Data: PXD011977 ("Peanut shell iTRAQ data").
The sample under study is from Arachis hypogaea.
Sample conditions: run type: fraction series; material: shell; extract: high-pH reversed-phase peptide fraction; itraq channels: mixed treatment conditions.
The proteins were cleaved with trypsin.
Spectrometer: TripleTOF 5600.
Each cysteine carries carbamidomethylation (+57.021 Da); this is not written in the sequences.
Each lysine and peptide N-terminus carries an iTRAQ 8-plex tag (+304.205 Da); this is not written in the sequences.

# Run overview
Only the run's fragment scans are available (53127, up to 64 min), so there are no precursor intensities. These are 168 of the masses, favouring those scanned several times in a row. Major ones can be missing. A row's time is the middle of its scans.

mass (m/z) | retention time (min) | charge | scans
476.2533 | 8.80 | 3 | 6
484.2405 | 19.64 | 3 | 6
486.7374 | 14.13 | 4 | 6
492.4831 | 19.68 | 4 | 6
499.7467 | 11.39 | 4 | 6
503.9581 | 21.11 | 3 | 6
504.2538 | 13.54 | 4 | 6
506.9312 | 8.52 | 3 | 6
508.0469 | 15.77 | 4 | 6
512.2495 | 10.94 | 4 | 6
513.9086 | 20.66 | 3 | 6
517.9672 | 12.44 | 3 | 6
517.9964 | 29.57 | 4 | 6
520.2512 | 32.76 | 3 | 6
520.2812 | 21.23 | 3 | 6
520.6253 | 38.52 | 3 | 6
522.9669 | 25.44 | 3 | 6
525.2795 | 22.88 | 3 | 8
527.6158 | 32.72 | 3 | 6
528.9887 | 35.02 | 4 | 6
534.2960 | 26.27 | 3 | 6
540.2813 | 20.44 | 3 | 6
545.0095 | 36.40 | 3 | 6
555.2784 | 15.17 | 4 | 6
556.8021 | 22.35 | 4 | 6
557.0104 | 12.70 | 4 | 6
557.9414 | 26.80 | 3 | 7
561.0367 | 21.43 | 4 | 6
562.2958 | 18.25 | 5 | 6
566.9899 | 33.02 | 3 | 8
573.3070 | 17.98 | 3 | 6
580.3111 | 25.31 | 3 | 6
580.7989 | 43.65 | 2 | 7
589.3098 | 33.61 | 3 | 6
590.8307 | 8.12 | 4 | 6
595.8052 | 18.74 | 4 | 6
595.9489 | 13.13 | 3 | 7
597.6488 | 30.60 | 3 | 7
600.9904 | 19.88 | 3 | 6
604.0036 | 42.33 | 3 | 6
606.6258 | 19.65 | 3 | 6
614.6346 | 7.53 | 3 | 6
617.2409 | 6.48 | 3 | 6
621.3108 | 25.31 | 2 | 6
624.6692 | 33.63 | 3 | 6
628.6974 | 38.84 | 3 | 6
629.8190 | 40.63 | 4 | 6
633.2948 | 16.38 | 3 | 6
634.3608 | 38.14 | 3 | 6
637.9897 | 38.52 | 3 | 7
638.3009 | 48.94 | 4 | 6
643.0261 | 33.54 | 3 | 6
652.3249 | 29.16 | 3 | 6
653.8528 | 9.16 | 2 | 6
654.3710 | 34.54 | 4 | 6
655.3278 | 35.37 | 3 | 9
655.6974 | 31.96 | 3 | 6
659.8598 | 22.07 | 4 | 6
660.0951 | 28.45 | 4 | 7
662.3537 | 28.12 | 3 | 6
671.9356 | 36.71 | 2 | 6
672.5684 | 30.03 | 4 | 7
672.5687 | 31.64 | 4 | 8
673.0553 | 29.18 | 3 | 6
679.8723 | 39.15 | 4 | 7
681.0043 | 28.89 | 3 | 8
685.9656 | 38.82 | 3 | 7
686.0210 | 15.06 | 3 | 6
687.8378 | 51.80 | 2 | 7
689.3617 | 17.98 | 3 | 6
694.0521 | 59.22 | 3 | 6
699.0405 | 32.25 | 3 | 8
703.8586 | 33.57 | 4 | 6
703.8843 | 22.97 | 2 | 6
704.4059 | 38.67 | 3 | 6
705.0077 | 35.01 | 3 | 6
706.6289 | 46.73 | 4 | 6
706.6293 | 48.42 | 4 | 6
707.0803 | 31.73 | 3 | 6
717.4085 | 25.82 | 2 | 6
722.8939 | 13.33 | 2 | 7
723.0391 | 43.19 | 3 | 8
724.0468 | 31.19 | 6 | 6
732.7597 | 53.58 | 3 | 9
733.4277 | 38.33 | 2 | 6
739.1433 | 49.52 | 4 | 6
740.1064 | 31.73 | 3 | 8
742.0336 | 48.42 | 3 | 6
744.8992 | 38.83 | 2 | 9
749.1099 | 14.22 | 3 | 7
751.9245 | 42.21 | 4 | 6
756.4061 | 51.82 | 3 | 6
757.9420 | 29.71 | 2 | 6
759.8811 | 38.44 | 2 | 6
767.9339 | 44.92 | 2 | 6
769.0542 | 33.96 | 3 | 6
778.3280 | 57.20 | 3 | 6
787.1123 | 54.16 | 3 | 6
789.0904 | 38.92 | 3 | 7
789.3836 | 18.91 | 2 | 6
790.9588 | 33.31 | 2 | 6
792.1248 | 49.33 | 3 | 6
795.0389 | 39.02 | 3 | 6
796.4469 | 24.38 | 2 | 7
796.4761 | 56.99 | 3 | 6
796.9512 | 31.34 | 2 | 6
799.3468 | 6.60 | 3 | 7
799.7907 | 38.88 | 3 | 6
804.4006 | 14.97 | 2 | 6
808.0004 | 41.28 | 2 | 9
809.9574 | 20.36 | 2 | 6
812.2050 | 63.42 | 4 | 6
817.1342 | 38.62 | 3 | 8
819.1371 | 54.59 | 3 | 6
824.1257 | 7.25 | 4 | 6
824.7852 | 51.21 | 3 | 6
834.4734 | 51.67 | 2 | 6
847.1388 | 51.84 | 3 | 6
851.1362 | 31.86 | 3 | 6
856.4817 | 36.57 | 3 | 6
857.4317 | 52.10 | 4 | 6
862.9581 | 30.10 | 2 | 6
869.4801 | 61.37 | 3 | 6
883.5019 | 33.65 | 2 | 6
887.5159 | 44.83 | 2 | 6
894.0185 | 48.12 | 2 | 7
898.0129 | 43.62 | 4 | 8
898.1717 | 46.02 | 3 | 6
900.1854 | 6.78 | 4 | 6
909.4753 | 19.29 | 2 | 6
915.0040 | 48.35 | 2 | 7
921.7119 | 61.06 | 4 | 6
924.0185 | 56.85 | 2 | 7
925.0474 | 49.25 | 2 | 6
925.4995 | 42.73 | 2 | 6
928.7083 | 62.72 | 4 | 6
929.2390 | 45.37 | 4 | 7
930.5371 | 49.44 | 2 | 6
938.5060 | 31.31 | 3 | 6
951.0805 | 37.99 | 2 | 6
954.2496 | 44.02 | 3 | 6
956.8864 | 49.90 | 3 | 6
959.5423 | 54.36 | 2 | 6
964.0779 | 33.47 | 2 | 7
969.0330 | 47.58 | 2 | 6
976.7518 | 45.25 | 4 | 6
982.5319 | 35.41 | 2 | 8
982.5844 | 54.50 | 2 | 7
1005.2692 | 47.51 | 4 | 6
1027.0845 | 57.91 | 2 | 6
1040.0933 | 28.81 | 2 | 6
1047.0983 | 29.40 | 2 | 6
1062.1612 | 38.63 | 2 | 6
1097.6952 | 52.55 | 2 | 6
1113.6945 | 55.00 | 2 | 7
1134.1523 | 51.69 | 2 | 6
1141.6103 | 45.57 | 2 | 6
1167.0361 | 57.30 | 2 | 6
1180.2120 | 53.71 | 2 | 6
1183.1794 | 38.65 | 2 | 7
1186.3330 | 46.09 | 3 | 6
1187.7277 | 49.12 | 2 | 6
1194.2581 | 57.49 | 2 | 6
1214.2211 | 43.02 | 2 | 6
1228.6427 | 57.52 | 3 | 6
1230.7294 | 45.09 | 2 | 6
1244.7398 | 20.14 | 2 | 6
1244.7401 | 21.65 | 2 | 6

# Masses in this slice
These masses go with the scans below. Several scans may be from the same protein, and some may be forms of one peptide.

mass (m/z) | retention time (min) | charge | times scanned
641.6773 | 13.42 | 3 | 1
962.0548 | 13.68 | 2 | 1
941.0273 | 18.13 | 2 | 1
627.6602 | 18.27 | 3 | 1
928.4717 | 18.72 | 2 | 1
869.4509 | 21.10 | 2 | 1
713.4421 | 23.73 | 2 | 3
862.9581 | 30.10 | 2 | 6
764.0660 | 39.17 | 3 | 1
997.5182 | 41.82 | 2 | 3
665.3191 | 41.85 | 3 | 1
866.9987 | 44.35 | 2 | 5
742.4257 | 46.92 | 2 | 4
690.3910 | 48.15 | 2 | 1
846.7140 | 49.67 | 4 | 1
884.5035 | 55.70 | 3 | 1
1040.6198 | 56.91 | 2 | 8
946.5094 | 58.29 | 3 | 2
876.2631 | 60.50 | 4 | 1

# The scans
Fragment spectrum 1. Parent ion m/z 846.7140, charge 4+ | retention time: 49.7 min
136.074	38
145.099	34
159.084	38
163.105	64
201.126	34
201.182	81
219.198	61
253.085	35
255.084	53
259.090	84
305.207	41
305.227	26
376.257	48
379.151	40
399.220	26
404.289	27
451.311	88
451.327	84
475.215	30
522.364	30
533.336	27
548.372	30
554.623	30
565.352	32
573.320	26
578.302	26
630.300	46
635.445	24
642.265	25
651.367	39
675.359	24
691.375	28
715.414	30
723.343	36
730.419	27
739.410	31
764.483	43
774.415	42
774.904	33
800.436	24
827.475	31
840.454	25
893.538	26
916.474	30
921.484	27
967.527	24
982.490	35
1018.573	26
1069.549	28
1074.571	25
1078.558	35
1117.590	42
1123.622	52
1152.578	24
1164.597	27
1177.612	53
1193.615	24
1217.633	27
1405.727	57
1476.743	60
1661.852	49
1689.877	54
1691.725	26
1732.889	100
Top candidate: LQHHEEVIDAANAVIDSIETEELAK at M+1
Probability correct: 98%
Source protein: Tripeptidyl-peptidase 2 (Ahy_A09g042494, A0A445BG52)
Fragment annotation: 1732.889 b13 | 451.311 y1 | 1405.727 b9 | 1177.612 b7 | 1123.622 y7 | 1661.852 b12 | 764.483 y4 | 774.415 b11²⁺ | 1078.558 b6 | 522.364 y2 | 554.623 b12³⁺ | 916.474 b14²⁺ | 1217.633 y20²⁺ | 399.220 int(VIDA) | 578.302 b13³⁺ | 893.538 y5 | 635.445 y3

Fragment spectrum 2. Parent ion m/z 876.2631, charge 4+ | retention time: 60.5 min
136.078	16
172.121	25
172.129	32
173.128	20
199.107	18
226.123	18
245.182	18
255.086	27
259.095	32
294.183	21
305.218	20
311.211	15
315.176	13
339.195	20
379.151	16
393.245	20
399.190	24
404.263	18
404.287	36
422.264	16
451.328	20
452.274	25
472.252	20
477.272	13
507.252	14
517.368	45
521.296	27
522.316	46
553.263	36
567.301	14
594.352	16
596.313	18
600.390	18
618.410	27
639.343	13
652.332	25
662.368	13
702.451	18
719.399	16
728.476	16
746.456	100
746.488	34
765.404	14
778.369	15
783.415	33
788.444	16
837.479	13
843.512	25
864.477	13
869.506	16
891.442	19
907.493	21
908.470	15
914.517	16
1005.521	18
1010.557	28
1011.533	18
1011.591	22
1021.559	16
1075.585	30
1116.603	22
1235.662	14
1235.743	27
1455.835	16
Top candidate: VLTQPPPPTPPVVQPTSAPAAPTDPGALLAALL
Probability correct: 60%
Other candidates: another sequence or form 40%
Source protein: AP-2 complex subunit alpha (Ahy_A08g039418, A0A445BW90), if the peptide is right
Fragment annotation: 517.368 b2 | 404.287 b1 | 618.410 b3 | 1235.743 b9 | 843.512 b5 | 600.390 b3-H2O | 245.182 y2

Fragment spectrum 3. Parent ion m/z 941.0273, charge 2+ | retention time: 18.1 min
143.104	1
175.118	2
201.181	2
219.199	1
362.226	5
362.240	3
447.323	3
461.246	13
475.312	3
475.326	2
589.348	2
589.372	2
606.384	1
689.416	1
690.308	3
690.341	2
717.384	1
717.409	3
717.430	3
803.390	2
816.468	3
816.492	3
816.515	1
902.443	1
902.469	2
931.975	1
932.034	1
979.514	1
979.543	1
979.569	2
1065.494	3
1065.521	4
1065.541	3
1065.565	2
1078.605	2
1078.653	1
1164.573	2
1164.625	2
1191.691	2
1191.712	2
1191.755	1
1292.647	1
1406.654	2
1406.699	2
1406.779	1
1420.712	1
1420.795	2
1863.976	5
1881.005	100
Top candidate: GINQVYVIGGDGTQR
Probability correct: 99%
Source protein: ATP-dependent 6-phosphofructokinase (PFK, A0A445BU22)
Fragment annotation: 1881.005 precursor | 461.246 y4 | 362.240 b1 | 690.308 y7 | 1065.541 y10 | 816.492 b5 | 447.323 a2 | 475.312 b2 | 717.430 b4 | 1078.605 b7 | 1406.699 y13 | 803.390 y8 | 589.372 b3 | 1191.712 b8 | 902.469 y9 | 175.118 y1 | 1420.795 b11 | 979.543 b6 | 1292.647 y12

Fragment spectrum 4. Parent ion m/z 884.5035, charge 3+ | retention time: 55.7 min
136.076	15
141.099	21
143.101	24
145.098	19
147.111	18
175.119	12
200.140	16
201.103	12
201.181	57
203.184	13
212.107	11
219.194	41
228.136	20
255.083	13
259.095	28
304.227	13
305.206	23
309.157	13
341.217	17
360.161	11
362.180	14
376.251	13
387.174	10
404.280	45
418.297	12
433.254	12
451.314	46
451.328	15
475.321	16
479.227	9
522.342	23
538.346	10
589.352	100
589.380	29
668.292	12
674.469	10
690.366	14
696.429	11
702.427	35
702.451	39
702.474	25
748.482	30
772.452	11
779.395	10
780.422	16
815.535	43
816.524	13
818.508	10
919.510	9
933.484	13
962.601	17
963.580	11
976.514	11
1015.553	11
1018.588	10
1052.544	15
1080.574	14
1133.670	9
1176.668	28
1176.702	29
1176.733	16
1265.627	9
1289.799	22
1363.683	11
Top candidate: VANIIFVDLPMGTGFSYAK
Probability correct: 99%
Source protein: Serine carboxypeptidase-like (Ahy_A02g006923, A0A445EB95)
Fragment annotation: 589.352 b3 | 451.314 y1 | 404.280 b1 | 815.535 b5 | 702.451 b4 | 1176.702 b8 | 1289.799 b9 | 341.217 int(NII) | 962.601 b6 | 475.321 b2 | 136.076 imm. Y | 1080.574 y17-NH3²⁺ | 772.452 y4 | 1265.627 y9 | 919.510 y5

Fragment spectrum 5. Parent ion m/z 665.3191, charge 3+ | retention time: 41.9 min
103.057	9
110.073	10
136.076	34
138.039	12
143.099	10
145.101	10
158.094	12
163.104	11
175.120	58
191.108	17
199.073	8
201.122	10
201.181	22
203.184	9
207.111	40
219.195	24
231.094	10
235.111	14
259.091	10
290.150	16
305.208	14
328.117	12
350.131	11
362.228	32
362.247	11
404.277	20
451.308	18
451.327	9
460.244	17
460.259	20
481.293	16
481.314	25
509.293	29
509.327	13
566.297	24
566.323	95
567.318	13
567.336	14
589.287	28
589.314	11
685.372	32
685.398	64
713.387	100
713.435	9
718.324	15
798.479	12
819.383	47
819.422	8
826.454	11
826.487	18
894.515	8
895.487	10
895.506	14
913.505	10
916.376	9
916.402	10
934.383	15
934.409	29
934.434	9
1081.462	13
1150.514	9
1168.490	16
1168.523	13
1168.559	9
Top candidate: GFGFISFDTEEAVDR
Probability correct: 99%
Source protein: RRM domain-containing protein (Ahy_A09g043050, A0A445BHD0)
Fragment annotation: 713.387 b4 | 566.323 b3 | 685.398 a4 | 175.120 y1 | 819.383 y7 | 362.228 b1 | 509.293 b2 | 934.409 y8 | 589.287 y5 | 481.314 a2 | 826.487 b5 | 460.244 y4 | 290.150 y2 | 718.324 y6 | 895.506 b6-H2O | 1168.523 y10 | 1081.462 y9 | 158.094 y1-NH3 | 798.479 a5 | 350.131 int(SFD) | 913.505 b6 | 201.122 int(IS) | 259.091 int(EE) | 916.402 y8-H2O | 1150.514 y10-H2O

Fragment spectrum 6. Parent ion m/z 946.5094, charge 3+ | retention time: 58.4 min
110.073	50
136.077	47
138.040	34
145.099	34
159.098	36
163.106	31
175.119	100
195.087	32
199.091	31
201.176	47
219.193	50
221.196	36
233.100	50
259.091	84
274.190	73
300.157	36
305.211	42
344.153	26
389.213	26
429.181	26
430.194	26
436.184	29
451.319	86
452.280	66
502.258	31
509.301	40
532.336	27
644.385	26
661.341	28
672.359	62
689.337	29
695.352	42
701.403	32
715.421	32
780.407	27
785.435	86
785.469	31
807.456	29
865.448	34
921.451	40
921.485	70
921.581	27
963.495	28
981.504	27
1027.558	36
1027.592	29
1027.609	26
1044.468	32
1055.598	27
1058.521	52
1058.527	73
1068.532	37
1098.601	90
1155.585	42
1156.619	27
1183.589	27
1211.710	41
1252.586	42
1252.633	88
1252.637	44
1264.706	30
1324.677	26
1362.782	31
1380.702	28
Top candidate: FGYLLEALDMGAPPHGGIAYGLDR
Probability correct: 99%
Source protein: Aminoacyl-transfer RNA synthetases class-II family profile domain-containing protein (Ahy_B05g076257, A0A444Z2V8)
Fragment annotation: 175.119 y1 | 1098.601 b7 | 785.435 b4 | 1058.527 y10 | 921.485 y9 | 452.280 b1 | 672.359 b3 | 110.073 imm. H | 136.077 imm. Y | 1252.637 y12 | 1155.585 y11 | 305.211 intact tag | 1211.710 b8 | 509.301 b2 | 1027.592 b6 | 1380.702 y14

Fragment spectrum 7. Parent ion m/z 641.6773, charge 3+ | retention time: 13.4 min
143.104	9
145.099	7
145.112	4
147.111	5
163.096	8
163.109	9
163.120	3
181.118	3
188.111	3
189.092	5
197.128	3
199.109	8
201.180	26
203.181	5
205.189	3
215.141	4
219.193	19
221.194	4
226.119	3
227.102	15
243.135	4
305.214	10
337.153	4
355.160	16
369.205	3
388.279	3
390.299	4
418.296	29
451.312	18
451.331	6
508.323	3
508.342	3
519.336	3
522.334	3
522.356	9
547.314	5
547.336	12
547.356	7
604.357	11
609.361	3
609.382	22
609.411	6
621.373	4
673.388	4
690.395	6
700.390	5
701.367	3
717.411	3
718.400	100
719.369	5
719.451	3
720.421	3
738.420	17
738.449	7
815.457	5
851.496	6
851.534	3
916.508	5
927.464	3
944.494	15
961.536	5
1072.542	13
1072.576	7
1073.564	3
Top candidate: IEGNPEQIESAK
Probability correct: 99%
Source protein: Major facilitator superfamily (MFS) profile domain-containing protein (Ahy_A06g030758, A0A445CXA7)
Fragment annotation: 718.400 b4 | 418.296 b1 | 609.382 y3 | 451.312 y1 | 738.420 y4 | 355.160 int(PEQ) | 227.102 int(PE) | 944.494 b6 | 1072.542 b7 | 547.336 b2 | 604.357 b3 | 522.356 y2 | 851.496 y5 | 700.390 b4-H2O | 815.457 b5 | 390.299 a1 | 243.135 int(IE) | 720.421 y4-H2O | 701.367 b4-NH3 | 927.464 b6-NH3 | 519.336 a2

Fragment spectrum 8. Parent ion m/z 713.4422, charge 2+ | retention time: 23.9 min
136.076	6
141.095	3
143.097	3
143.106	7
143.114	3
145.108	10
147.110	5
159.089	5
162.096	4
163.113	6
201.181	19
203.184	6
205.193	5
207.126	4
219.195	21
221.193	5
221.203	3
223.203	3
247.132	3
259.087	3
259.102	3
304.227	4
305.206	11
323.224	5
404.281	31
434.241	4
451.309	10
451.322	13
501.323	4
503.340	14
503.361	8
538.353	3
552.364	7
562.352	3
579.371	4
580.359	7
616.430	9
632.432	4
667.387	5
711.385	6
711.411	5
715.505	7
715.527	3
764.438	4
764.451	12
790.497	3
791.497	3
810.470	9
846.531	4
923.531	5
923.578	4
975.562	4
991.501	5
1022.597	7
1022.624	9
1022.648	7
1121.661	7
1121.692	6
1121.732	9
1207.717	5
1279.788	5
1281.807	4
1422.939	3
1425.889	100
Top candidate: VVLVMEK
Probability correct: 95%
Source protein: NADP-dependent glyceraldehyde-3-phosphate dehydrogenase (Ahy_A06g030536, A0A445CWK8)
Fragment annotation: 1425.889 precursor | 404.281 b1 | 503.340 b2 | 451.322 y1 | 1022.624 y6 | 616.430 b3 | 810.470 y4 | 715.505 b4 | 580.359 y2 | 711.411 y3 | 846.531 b5 | 562.352 y2-H2O

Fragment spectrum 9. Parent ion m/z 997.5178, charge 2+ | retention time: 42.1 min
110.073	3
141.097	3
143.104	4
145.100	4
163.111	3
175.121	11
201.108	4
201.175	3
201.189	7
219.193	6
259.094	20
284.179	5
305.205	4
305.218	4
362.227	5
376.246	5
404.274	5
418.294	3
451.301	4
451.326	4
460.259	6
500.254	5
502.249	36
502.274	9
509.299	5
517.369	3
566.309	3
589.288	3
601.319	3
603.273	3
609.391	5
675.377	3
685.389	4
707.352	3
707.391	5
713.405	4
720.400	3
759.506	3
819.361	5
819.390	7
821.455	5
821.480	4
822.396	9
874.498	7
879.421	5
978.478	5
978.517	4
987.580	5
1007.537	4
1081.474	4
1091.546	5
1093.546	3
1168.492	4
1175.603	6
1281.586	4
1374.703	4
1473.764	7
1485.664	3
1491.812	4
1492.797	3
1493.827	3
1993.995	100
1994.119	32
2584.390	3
Same neutral mass as scan 5, in a different charge state and at about the same time. The peaks in common include scan 5's b1, b2, y1, y5, y7 and y9.
Top candidate: GFGFISFDTEEAVDR
Probability correct: 90%
Source protein: RRM domain-containing protein (Ahy_A09g043050, A0A445BHD0)
Fragment annotation: 175.121 y1 | 819.390 y7 | 460.259 y4 | 1175.603 b8 | 509.299 b2 | 362.227 b1 | 1168.492 y10 | 1081.474 y9 | 713.405 b4 | 685.389 a4 | 1281.586 y11 | 589.288 y5 | 1485.664 y13

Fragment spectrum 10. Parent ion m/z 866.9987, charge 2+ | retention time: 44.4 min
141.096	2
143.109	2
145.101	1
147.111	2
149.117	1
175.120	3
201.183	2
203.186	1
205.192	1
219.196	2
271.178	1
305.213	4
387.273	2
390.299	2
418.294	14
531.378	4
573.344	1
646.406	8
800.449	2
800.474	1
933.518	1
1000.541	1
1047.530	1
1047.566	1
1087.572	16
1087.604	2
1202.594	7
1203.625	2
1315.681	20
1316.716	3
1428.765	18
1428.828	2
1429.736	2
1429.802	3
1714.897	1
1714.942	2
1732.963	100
Top candidate: ILDSAENLGEVLR
Probability correct: 99%
Source protein: Transmembrane 9 superfamily member (Ahy_A06g030568, A0A445CWN8)
Fragment annotation: 1732.963 precursor | 1315.681 y12 | 1428.765 b11-NH3 | 1087.572 y10 | 418.294 b1 | 646.406 b3 | 1202.594 y11 | 531.378 b2 | 305.213 intact tag | 175.120 y1 | 390.299 a1 | 387.273 y3 | 1000.541 y9 | 800.474 y7 | 573.344 y5 | 1047.566 b7 | 933.518 b6 | 271.178 y2-NH3

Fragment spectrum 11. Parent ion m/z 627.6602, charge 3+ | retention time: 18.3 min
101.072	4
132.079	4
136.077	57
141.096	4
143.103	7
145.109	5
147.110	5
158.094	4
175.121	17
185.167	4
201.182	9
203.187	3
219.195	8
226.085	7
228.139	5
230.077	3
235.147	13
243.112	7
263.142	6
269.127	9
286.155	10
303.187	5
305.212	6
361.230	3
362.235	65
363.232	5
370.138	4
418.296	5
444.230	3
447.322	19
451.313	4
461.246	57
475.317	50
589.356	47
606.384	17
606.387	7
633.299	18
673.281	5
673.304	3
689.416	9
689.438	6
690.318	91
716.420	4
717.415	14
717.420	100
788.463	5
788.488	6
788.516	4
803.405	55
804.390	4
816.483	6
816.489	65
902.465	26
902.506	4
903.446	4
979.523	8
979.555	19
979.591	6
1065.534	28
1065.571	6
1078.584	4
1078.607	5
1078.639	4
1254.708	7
Same neutral mass as scan 3, at another charge and at about the same time. The peaks in common include scan 3's b6, b7, y1, y4, y7, y8, y9 and y10.
Top candidate: GINQVYVIGGDGTQR
Probability correct: 99%
Source protein: ATP-dependent 6-phosphofructokinase (PFK, A0A445BU22)
Fragment annotation: 717.420 b4 | 690.318 y7 | 362.235 b1 | 816.489 b5 | 136.077 imm. Y | 461.246 y4 | 803.405 y8 | 475.317 b2 | 589.356 b3 | 1065.534 y10 | 902.465 y9 | 447.322 a2 | 979.555 b6 | 633.299 y6 | 175.121 y1 | 235.147 int(VY-CO) | 286.155 y2-NH3 | 305.212 intact tag | 263.142 int(VY) | 1078.607 b7 | 673.281 y7-NH3 | 158.094 y1-NH3 | 101.072 imm. Q | 230.077 int(GGD)

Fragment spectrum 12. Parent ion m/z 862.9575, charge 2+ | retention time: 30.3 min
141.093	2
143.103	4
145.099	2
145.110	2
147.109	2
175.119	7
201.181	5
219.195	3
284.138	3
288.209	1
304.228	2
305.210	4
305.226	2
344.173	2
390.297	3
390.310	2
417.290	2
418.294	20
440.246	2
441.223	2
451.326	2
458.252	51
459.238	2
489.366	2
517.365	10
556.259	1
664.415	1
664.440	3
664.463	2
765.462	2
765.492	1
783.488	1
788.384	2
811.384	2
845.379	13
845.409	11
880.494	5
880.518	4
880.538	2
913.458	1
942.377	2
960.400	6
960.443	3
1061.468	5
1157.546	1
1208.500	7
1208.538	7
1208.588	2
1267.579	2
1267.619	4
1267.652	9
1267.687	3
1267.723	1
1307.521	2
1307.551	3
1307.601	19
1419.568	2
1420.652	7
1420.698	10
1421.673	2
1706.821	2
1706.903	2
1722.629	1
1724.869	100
Top candidate: IVFTN(+0.98)GSQDPWR
Probability correct: 99%
Source protein: Serine protease (Ahy_B05g079241, A0A444Z9A2)
Fragment annotation: 458.252 y3 | 418.294 b1 | 1307.601 y11 | 845.379 y7 | 517.365 b2 | 1267.652 b9 | 1208.538 y10 | 175.119 y1 | 960.400 y8 | 1061.468 y9 | 880.518 b5 | 284.138 int(PW) | 664.440 b3 | 390.297 a1 | 441.223 y3-NH3 | 344.173 y2-NH3 | 489.366 a2 | 788.384 y6 | 765.492 b4 | 556.259 y4-NH3

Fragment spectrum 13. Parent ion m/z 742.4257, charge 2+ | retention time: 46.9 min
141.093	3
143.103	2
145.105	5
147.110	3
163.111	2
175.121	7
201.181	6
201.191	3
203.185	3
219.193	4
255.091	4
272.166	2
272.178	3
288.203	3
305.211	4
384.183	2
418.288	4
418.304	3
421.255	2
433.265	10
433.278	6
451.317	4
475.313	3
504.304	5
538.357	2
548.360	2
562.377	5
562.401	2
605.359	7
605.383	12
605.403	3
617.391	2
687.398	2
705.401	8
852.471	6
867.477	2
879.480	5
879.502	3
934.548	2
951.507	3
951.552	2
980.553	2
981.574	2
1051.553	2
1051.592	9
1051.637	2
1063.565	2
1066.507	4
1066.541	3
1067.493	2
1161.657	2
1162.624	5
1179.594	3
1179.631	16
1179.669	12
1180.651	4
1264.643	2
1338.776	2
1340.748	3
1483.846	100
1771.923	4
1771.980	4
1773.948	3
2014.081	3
Top candidate: QALFDLAVFR
Probability correct: 99%
Source protein: Serine protease (Ahy_B05g079241, A0A444Z9A2)
Fragment annotation: 1483.846 precursor | 605.383 y5 | 433.265 b1 | 1051.592 y9 | 175.121 y1 | 504.304 b2 | 879.480 b5 | 305.211 intact tag | 980.553 y8 | 617.391 b3 | 867.477 y7 | 421.255 y3

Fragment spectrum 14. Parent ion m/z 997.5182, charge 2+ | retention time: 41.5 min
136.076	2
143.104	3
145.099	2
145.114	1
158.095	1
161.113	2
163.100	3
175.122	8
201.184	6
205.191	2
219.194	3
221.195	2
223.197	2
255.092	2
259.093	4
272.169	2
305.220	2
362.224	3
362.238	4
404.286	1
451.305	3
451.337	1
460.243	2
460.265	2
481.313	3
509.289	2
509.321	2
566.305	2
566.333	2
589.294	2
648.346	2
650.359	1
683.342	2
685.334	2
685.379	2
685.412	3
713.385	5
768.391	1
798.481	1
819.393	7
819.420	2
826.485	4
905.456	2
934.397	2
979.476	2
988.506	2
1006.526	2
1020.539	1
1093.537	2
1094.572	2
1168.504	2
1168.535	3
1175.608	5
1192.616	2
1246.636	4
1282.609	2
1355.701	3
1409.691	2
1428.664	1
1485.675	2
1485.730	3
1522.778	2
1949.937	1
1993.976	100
The same precursor as scan 9. Recurring here: scan 9's b8, y1, y5, y7, y10 and y13.
Top candidate: GFGFISFDTEEAVDR
Probability correct: 99%
Source protein: RRM domain-containing protein (Ahy_A09g043050, A0A445BHD0)
Fragment annotation: 1993.976 precursor | 175.122 y1 | 819.393 y7 | 1175.608 b8 | 713.385 b4 | 826.485 b5 | 362.238 b1 | 481.313 a2 | 1168.504 y10 | 934.397 y8 | 1485.675 y13 | 460.243 y4 | 589.294 y5 | 566.333 b3 | 988.506 precursor-H2O²⁺ | 1428.664 y12 | 158.095 y1-NH3 | 798.481 a5

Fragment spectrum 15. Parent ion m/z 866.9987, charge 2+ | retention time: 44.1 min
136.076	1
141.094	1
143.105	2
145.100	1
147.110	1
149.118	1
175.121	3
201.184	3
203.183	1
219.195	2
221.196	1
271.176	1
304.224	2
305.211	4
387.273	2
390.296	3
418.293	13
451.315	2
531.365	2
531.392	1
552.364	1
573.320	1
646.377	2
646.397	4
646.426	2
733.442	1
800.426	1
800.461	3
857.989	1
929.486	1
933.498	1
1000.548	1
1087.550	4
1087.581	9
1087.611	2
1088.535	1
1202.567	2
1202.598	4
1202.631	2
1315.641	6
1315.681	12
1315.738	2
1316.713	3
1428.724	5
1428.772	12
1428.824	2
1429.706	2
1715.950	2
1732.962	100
The same precursor as scan 10 and at about the same time. Shared peaks include scan 10's b3, y1, y3, y7, y9, y10, y11 and y12.
Top candidate: ILDSAENLGEVLR
Probability correct: 99%
Source protein: Transmembrane 9 superfamily member (Ahy_A06g030568, A0A445CWN8)
Fragment annotation: 418.293 b1 | 1428.772 b11-NH3 | 1315.681 y12 | 1087.581 y10 | 646.397 b3 | 1202.598 y11 | 305.211 intact tag | 800.461 y7 | 175.121 y1 | 390.296 a1 | 387.273 y3 | 733.442 b4 | 857.989 precursor-H2O²⁺ | 271.176 y2-NH3 | 1000.548 y9

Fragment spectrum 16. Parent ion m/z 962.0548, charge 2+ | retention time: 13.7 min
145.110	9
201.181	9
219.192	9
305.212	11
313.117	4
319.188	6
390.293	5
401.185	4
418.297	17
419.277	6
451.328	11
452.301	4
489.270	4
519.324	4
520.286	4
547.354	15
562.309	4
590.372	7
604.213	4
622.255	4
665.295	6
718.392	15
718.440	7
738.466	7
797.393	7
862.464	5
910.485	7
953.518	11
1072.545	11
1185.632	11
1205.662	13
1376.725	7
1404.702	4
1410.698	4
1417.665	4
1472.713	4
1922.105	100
The same neutral mass as scan 7, at another charge and at about the same time. Shared peaks include scan 7's b1, b4 and b7.
Top candidate: IEGNPEQIESAK
Probability correct: 90%
Source protein: Major facilitator superfamily (MFS) profile domain-containing protein (Ahy_A06g030758, A0A445CXA7)
Fragment annotation: 418.297 b1 | 718.392 b4 | 1205.662 y8 | 953.518 precursor-NH3²⁺ | 1072.545 b7 | 305.212 intact tag | 1185.632 b8 | 1376.725 y10 | 390.293 a1

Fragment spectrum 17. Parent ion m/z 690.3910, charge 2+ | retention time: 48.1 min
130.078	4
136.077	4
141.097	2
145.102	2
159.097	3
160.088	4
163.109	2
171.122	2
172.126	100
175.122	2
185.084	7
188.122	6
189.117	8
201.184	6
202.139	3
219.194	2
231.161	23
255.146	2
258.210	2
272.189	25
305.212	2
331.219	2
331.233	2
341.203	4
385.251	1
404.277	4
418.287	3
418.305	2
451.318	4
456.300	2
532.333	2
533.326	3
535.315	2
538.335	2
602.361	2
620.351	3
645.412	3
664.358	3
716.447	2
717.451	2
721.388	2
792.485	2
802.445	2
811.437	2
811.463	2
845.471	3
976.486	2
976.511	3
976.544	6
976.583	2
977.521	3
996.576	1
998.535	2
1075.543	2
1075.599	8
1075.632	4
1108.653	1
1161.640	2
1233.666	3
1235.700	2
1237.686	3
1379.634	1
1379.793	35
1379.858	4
Top candidate: VMEFLALPR
Probability correct: 90%
Source protein: CTLH domain-containing protein (Ahy_B01g052701, A0A445AQ36)
Fragment annotation: 976.544 y8 | 404.277 b1 | 664.358 b3 | 305.212 intact tag | 811.437 b4 | 175.122 y1 | 255.146 y2-NH3 | 716.447 y6 | 535.315 b2 | 456.300 y4 | 1108.653 b7 | 385.251 y3

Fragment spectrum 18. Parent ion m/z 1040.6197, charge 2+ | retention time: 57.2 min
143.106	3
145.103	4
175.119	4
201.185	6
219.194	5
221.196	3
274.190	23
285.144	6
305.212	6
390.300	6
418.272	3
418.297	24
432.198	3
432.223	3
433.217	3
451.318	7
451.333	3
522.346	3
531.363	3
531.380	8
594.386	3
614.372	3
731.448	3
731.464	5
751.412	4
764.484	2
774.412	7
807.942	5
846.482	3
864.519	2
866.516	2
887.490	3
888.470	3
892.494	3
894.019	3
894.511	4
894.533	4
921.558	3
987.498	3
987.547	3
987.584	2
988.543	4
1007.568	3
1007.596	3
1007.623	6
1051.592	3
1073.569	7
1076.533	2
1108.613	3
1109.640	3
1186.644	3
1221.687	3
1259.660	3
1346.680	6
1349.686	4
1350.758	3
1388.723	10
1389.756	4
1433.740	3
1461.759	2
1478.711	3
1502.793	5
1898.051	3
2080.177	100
Top candidate: unidentified

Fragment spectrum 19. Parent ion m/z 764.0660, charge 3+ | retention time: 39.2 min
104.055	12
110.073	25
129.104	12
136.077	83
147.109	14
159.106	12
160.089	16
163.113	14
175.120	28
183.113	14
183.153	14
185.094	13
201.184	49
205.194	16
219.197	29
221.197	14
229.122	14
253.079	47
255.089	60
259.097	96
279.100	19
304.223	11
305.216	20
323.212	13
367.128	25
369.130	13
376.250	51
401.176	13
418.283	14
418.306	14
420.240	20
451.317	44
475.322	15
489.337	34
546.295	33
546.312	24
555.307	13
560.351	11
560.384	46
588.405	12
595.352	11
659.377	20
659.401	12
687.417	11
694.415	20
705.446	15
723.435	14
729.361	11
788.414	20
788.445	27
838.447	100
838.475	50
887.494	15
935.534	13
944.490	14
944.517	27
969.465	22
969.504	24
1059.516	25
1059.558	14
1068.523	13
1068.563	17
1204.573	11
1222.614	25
Top candidate: ALAYDMVYN(+0.98)GVEIGGGSLR
Probability correct: 98%
Source protein: Aminoacyl-transfer RNA synthetases class-II family profile domain-containing protein (Ahy_B05g076257, A0A444Z2V8)
Fragment annotation: 838.447 b5 | 136.077 imm. Y | 376.250 b1 | 489.337 b2 | 546.295 y6 | 175.120 y1 | 944.517 y10 | 1222.614 y12 | 969.504 b6 | 659.377 y7 | 788.414 y8 | 1068.563 b7 | 887.494 y9 | 1059.558 y11 | 723.435 b4 | 104.055 imm. M | 1204.573 y12-H2O

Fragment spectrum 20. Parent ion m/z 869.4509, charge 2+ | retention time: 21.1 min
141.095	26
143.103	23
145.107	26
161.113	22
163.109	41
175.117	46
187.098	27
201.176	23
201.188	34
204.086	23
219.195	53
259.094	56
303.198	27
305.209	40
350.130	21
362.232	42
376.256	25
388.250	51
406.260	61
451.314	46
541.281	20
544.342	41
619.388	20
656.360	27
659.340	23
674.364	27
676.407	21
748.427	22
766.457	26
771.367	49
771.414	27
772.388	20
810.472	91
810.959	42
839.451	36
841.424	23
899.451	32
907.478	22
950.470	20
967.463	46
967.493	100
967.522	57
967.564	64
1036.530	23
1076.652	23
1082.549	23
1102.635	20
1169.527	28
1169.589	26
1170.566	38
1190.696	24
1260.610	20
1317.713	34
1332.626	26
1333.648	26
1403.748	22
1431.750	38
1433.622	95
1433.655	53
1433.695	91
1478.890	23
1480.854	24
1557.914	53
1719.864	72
Top candidate: TYSN(+0.98)QMTFATIR
Probability correct: 55%
Other candidates: TYSNQ(+0.98)MTFATIR 5%; another sequence or form 40%
Source protein: Serine carboxypeptidase-like (Ahy_A02g006923, A0A445EB95), if the peptide is right
Fragment annotation under the best match: 967.493 y8 | 406.260 b1 | 1433.655 b10-NH3 | 175.117 y1 | 839.451 y7 | 899.451 b5 | 656.360 b3 | 1332.626 y11 | 1082.549 y9 | 1260.610 b8-H2O | 950.470 y8-NH3

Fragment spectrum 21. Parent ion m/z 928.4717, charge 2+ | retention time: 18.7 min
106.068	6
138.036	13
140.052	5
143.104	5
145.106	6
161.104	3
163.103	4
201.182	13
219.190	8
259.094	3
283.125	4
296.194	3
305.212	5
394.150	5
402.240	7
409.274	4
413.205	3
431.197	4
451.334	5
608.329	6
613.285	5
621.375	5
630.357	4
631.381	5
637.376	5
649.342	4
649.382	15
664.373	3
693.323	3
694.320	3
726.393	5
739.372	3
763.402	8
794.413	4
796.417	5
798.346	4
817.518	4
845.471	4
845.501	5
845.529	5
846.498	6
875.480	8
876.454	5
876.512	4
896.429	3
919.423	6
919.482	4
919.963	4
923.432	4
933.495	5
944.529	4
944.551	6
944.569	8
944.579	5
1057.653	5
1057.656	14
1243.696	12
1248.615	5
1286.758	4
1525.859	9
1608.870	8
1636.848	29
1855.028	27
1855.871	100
Top candidate: SSEWETSDIDAVGR
Probability correct: 90%
Source protein: Xyloglucan endotransglucosylase/hydrolase (Ahy_B03g068747, A0A445AB42)
Fragment annotation: 402.240 y4 | 608.329 b3 | 305.212 intact tag | 630.357 y6 | 923.432 b5 | 794.413 b4

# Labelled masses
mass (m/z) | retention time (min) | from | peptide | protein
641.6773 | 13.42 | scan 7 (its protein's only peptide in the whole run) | IEGNPEQIESAK | Major facilitator superfamily (MFS) profile domain-containing protein (A0A445CXA7) (rests on one peptide)
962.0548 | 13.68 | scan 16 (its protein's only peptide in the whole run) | IEGNPEQIESAK | Major facilitator superfamily (MFS) profile domain-containing protein (A0A445CXA7) (rests on one peptide)
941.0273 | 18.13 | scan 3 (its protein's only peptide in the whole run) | GINQVYVIGGDGTQR | PFK (rests on one peptide)
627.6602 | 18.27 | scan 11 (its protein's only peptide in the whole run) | GINQVYVIGGDGTQR | PFK (rests on one peptide)
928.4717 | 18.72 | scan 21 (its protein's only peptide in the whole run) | SSEWETSDIDAVGR | Xyloglucan endotransglucosylase/hydrolase (A0A445AB42) (rests on one peptide)
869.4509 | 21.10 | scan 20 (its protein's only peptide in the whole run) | TYSN(+0.98)QMTFATIR (uncertain) | Serine carboxypeptidase-like (A0A445EB95), if the peptide is right (rests on one peptide)
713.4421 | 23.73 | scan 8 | VVLVMEK | NADP-dependent glyceraldehyde-3-phosphate dehydrogenase (A0A445CWK8)
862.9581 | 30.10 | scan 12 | IVFTN(+0.98)GSQDPWR | Serine protease (A0A444Z9A2)
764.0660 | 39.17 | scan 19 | ALAYDMVYN(+0.98)GVEIGGGSLR | Aminoacyl-transfer RNA synthetases class-II family profile domain-containing protein (A0A444Z2V8)
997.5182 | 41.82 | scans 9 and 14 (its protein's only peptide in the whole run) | GFGFISFDTEEAVDR | RRM domain-containing protein (A0A445BHD0) (rests on one peptide)
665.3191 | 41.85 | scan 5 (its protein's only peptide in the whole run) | GFGFISFDTEEAVDR | RRM domain-containing protein (A0A445BHD0) (rests on one peptide)
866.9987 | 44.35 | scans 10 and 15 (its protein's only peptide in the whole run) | ILDSAENLGEVLR | Transmembrane 9 superfamily member (A0A445CWN8) (rests on one peptide)
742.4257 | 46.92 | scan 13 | QALFDLAVFR | Serine protease (A0A444Z9A2)
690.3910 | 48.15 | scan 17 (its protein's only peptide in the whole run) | VMEFLALPR | CTLH domain-containing protein (A0A445AQ36) (rests on one peptide)
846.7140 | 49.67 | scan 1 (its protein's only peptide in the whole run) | LQHHEEVIDAANAVIDSIETEELAK at M+1 | Tripeptidyl-peptidase 2 (A0A445BG52) (rests on one peptide)
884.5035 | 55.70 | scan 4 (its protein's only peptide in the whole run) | VANIIFVDLPMGTGFSYAK | Serine carboxypeptidase-like (A0A445EB95) (rests on one peptide)
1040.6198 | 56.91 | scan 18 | unknown | -
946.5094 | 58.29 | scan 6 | FGYLLEALDMGAPPHGGIAYGLDR | Aminoacyl-transfer RNA synthetases class-II family profile domain-containing protein (A0A444Z2V8)
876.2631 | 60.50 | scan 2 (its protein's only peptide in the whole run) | VLTQPPPPTPPVVQPTSAPAAPTDPGALLAALL (uncertain) | AP-2 complex subunit alpha (A0A445BW90), if the peptide is right (rests on one peptide)

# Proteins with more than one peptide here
- Scans 6 and 19: 2 peptides of Aminoacyl-transfer RNA synthetases class-II family profile domain-containing protein (Ahy_B05g076257, A0A444Z2V8). These scans cover residues 526-544 and 569-592 of its 642 residues.
- Scans 12 and 13: 2 peptides of Serine protease (Ahy_B05g079241, A0A444Z9A2). These scans cover residues 132-141 and 430-441 of its 517 residues.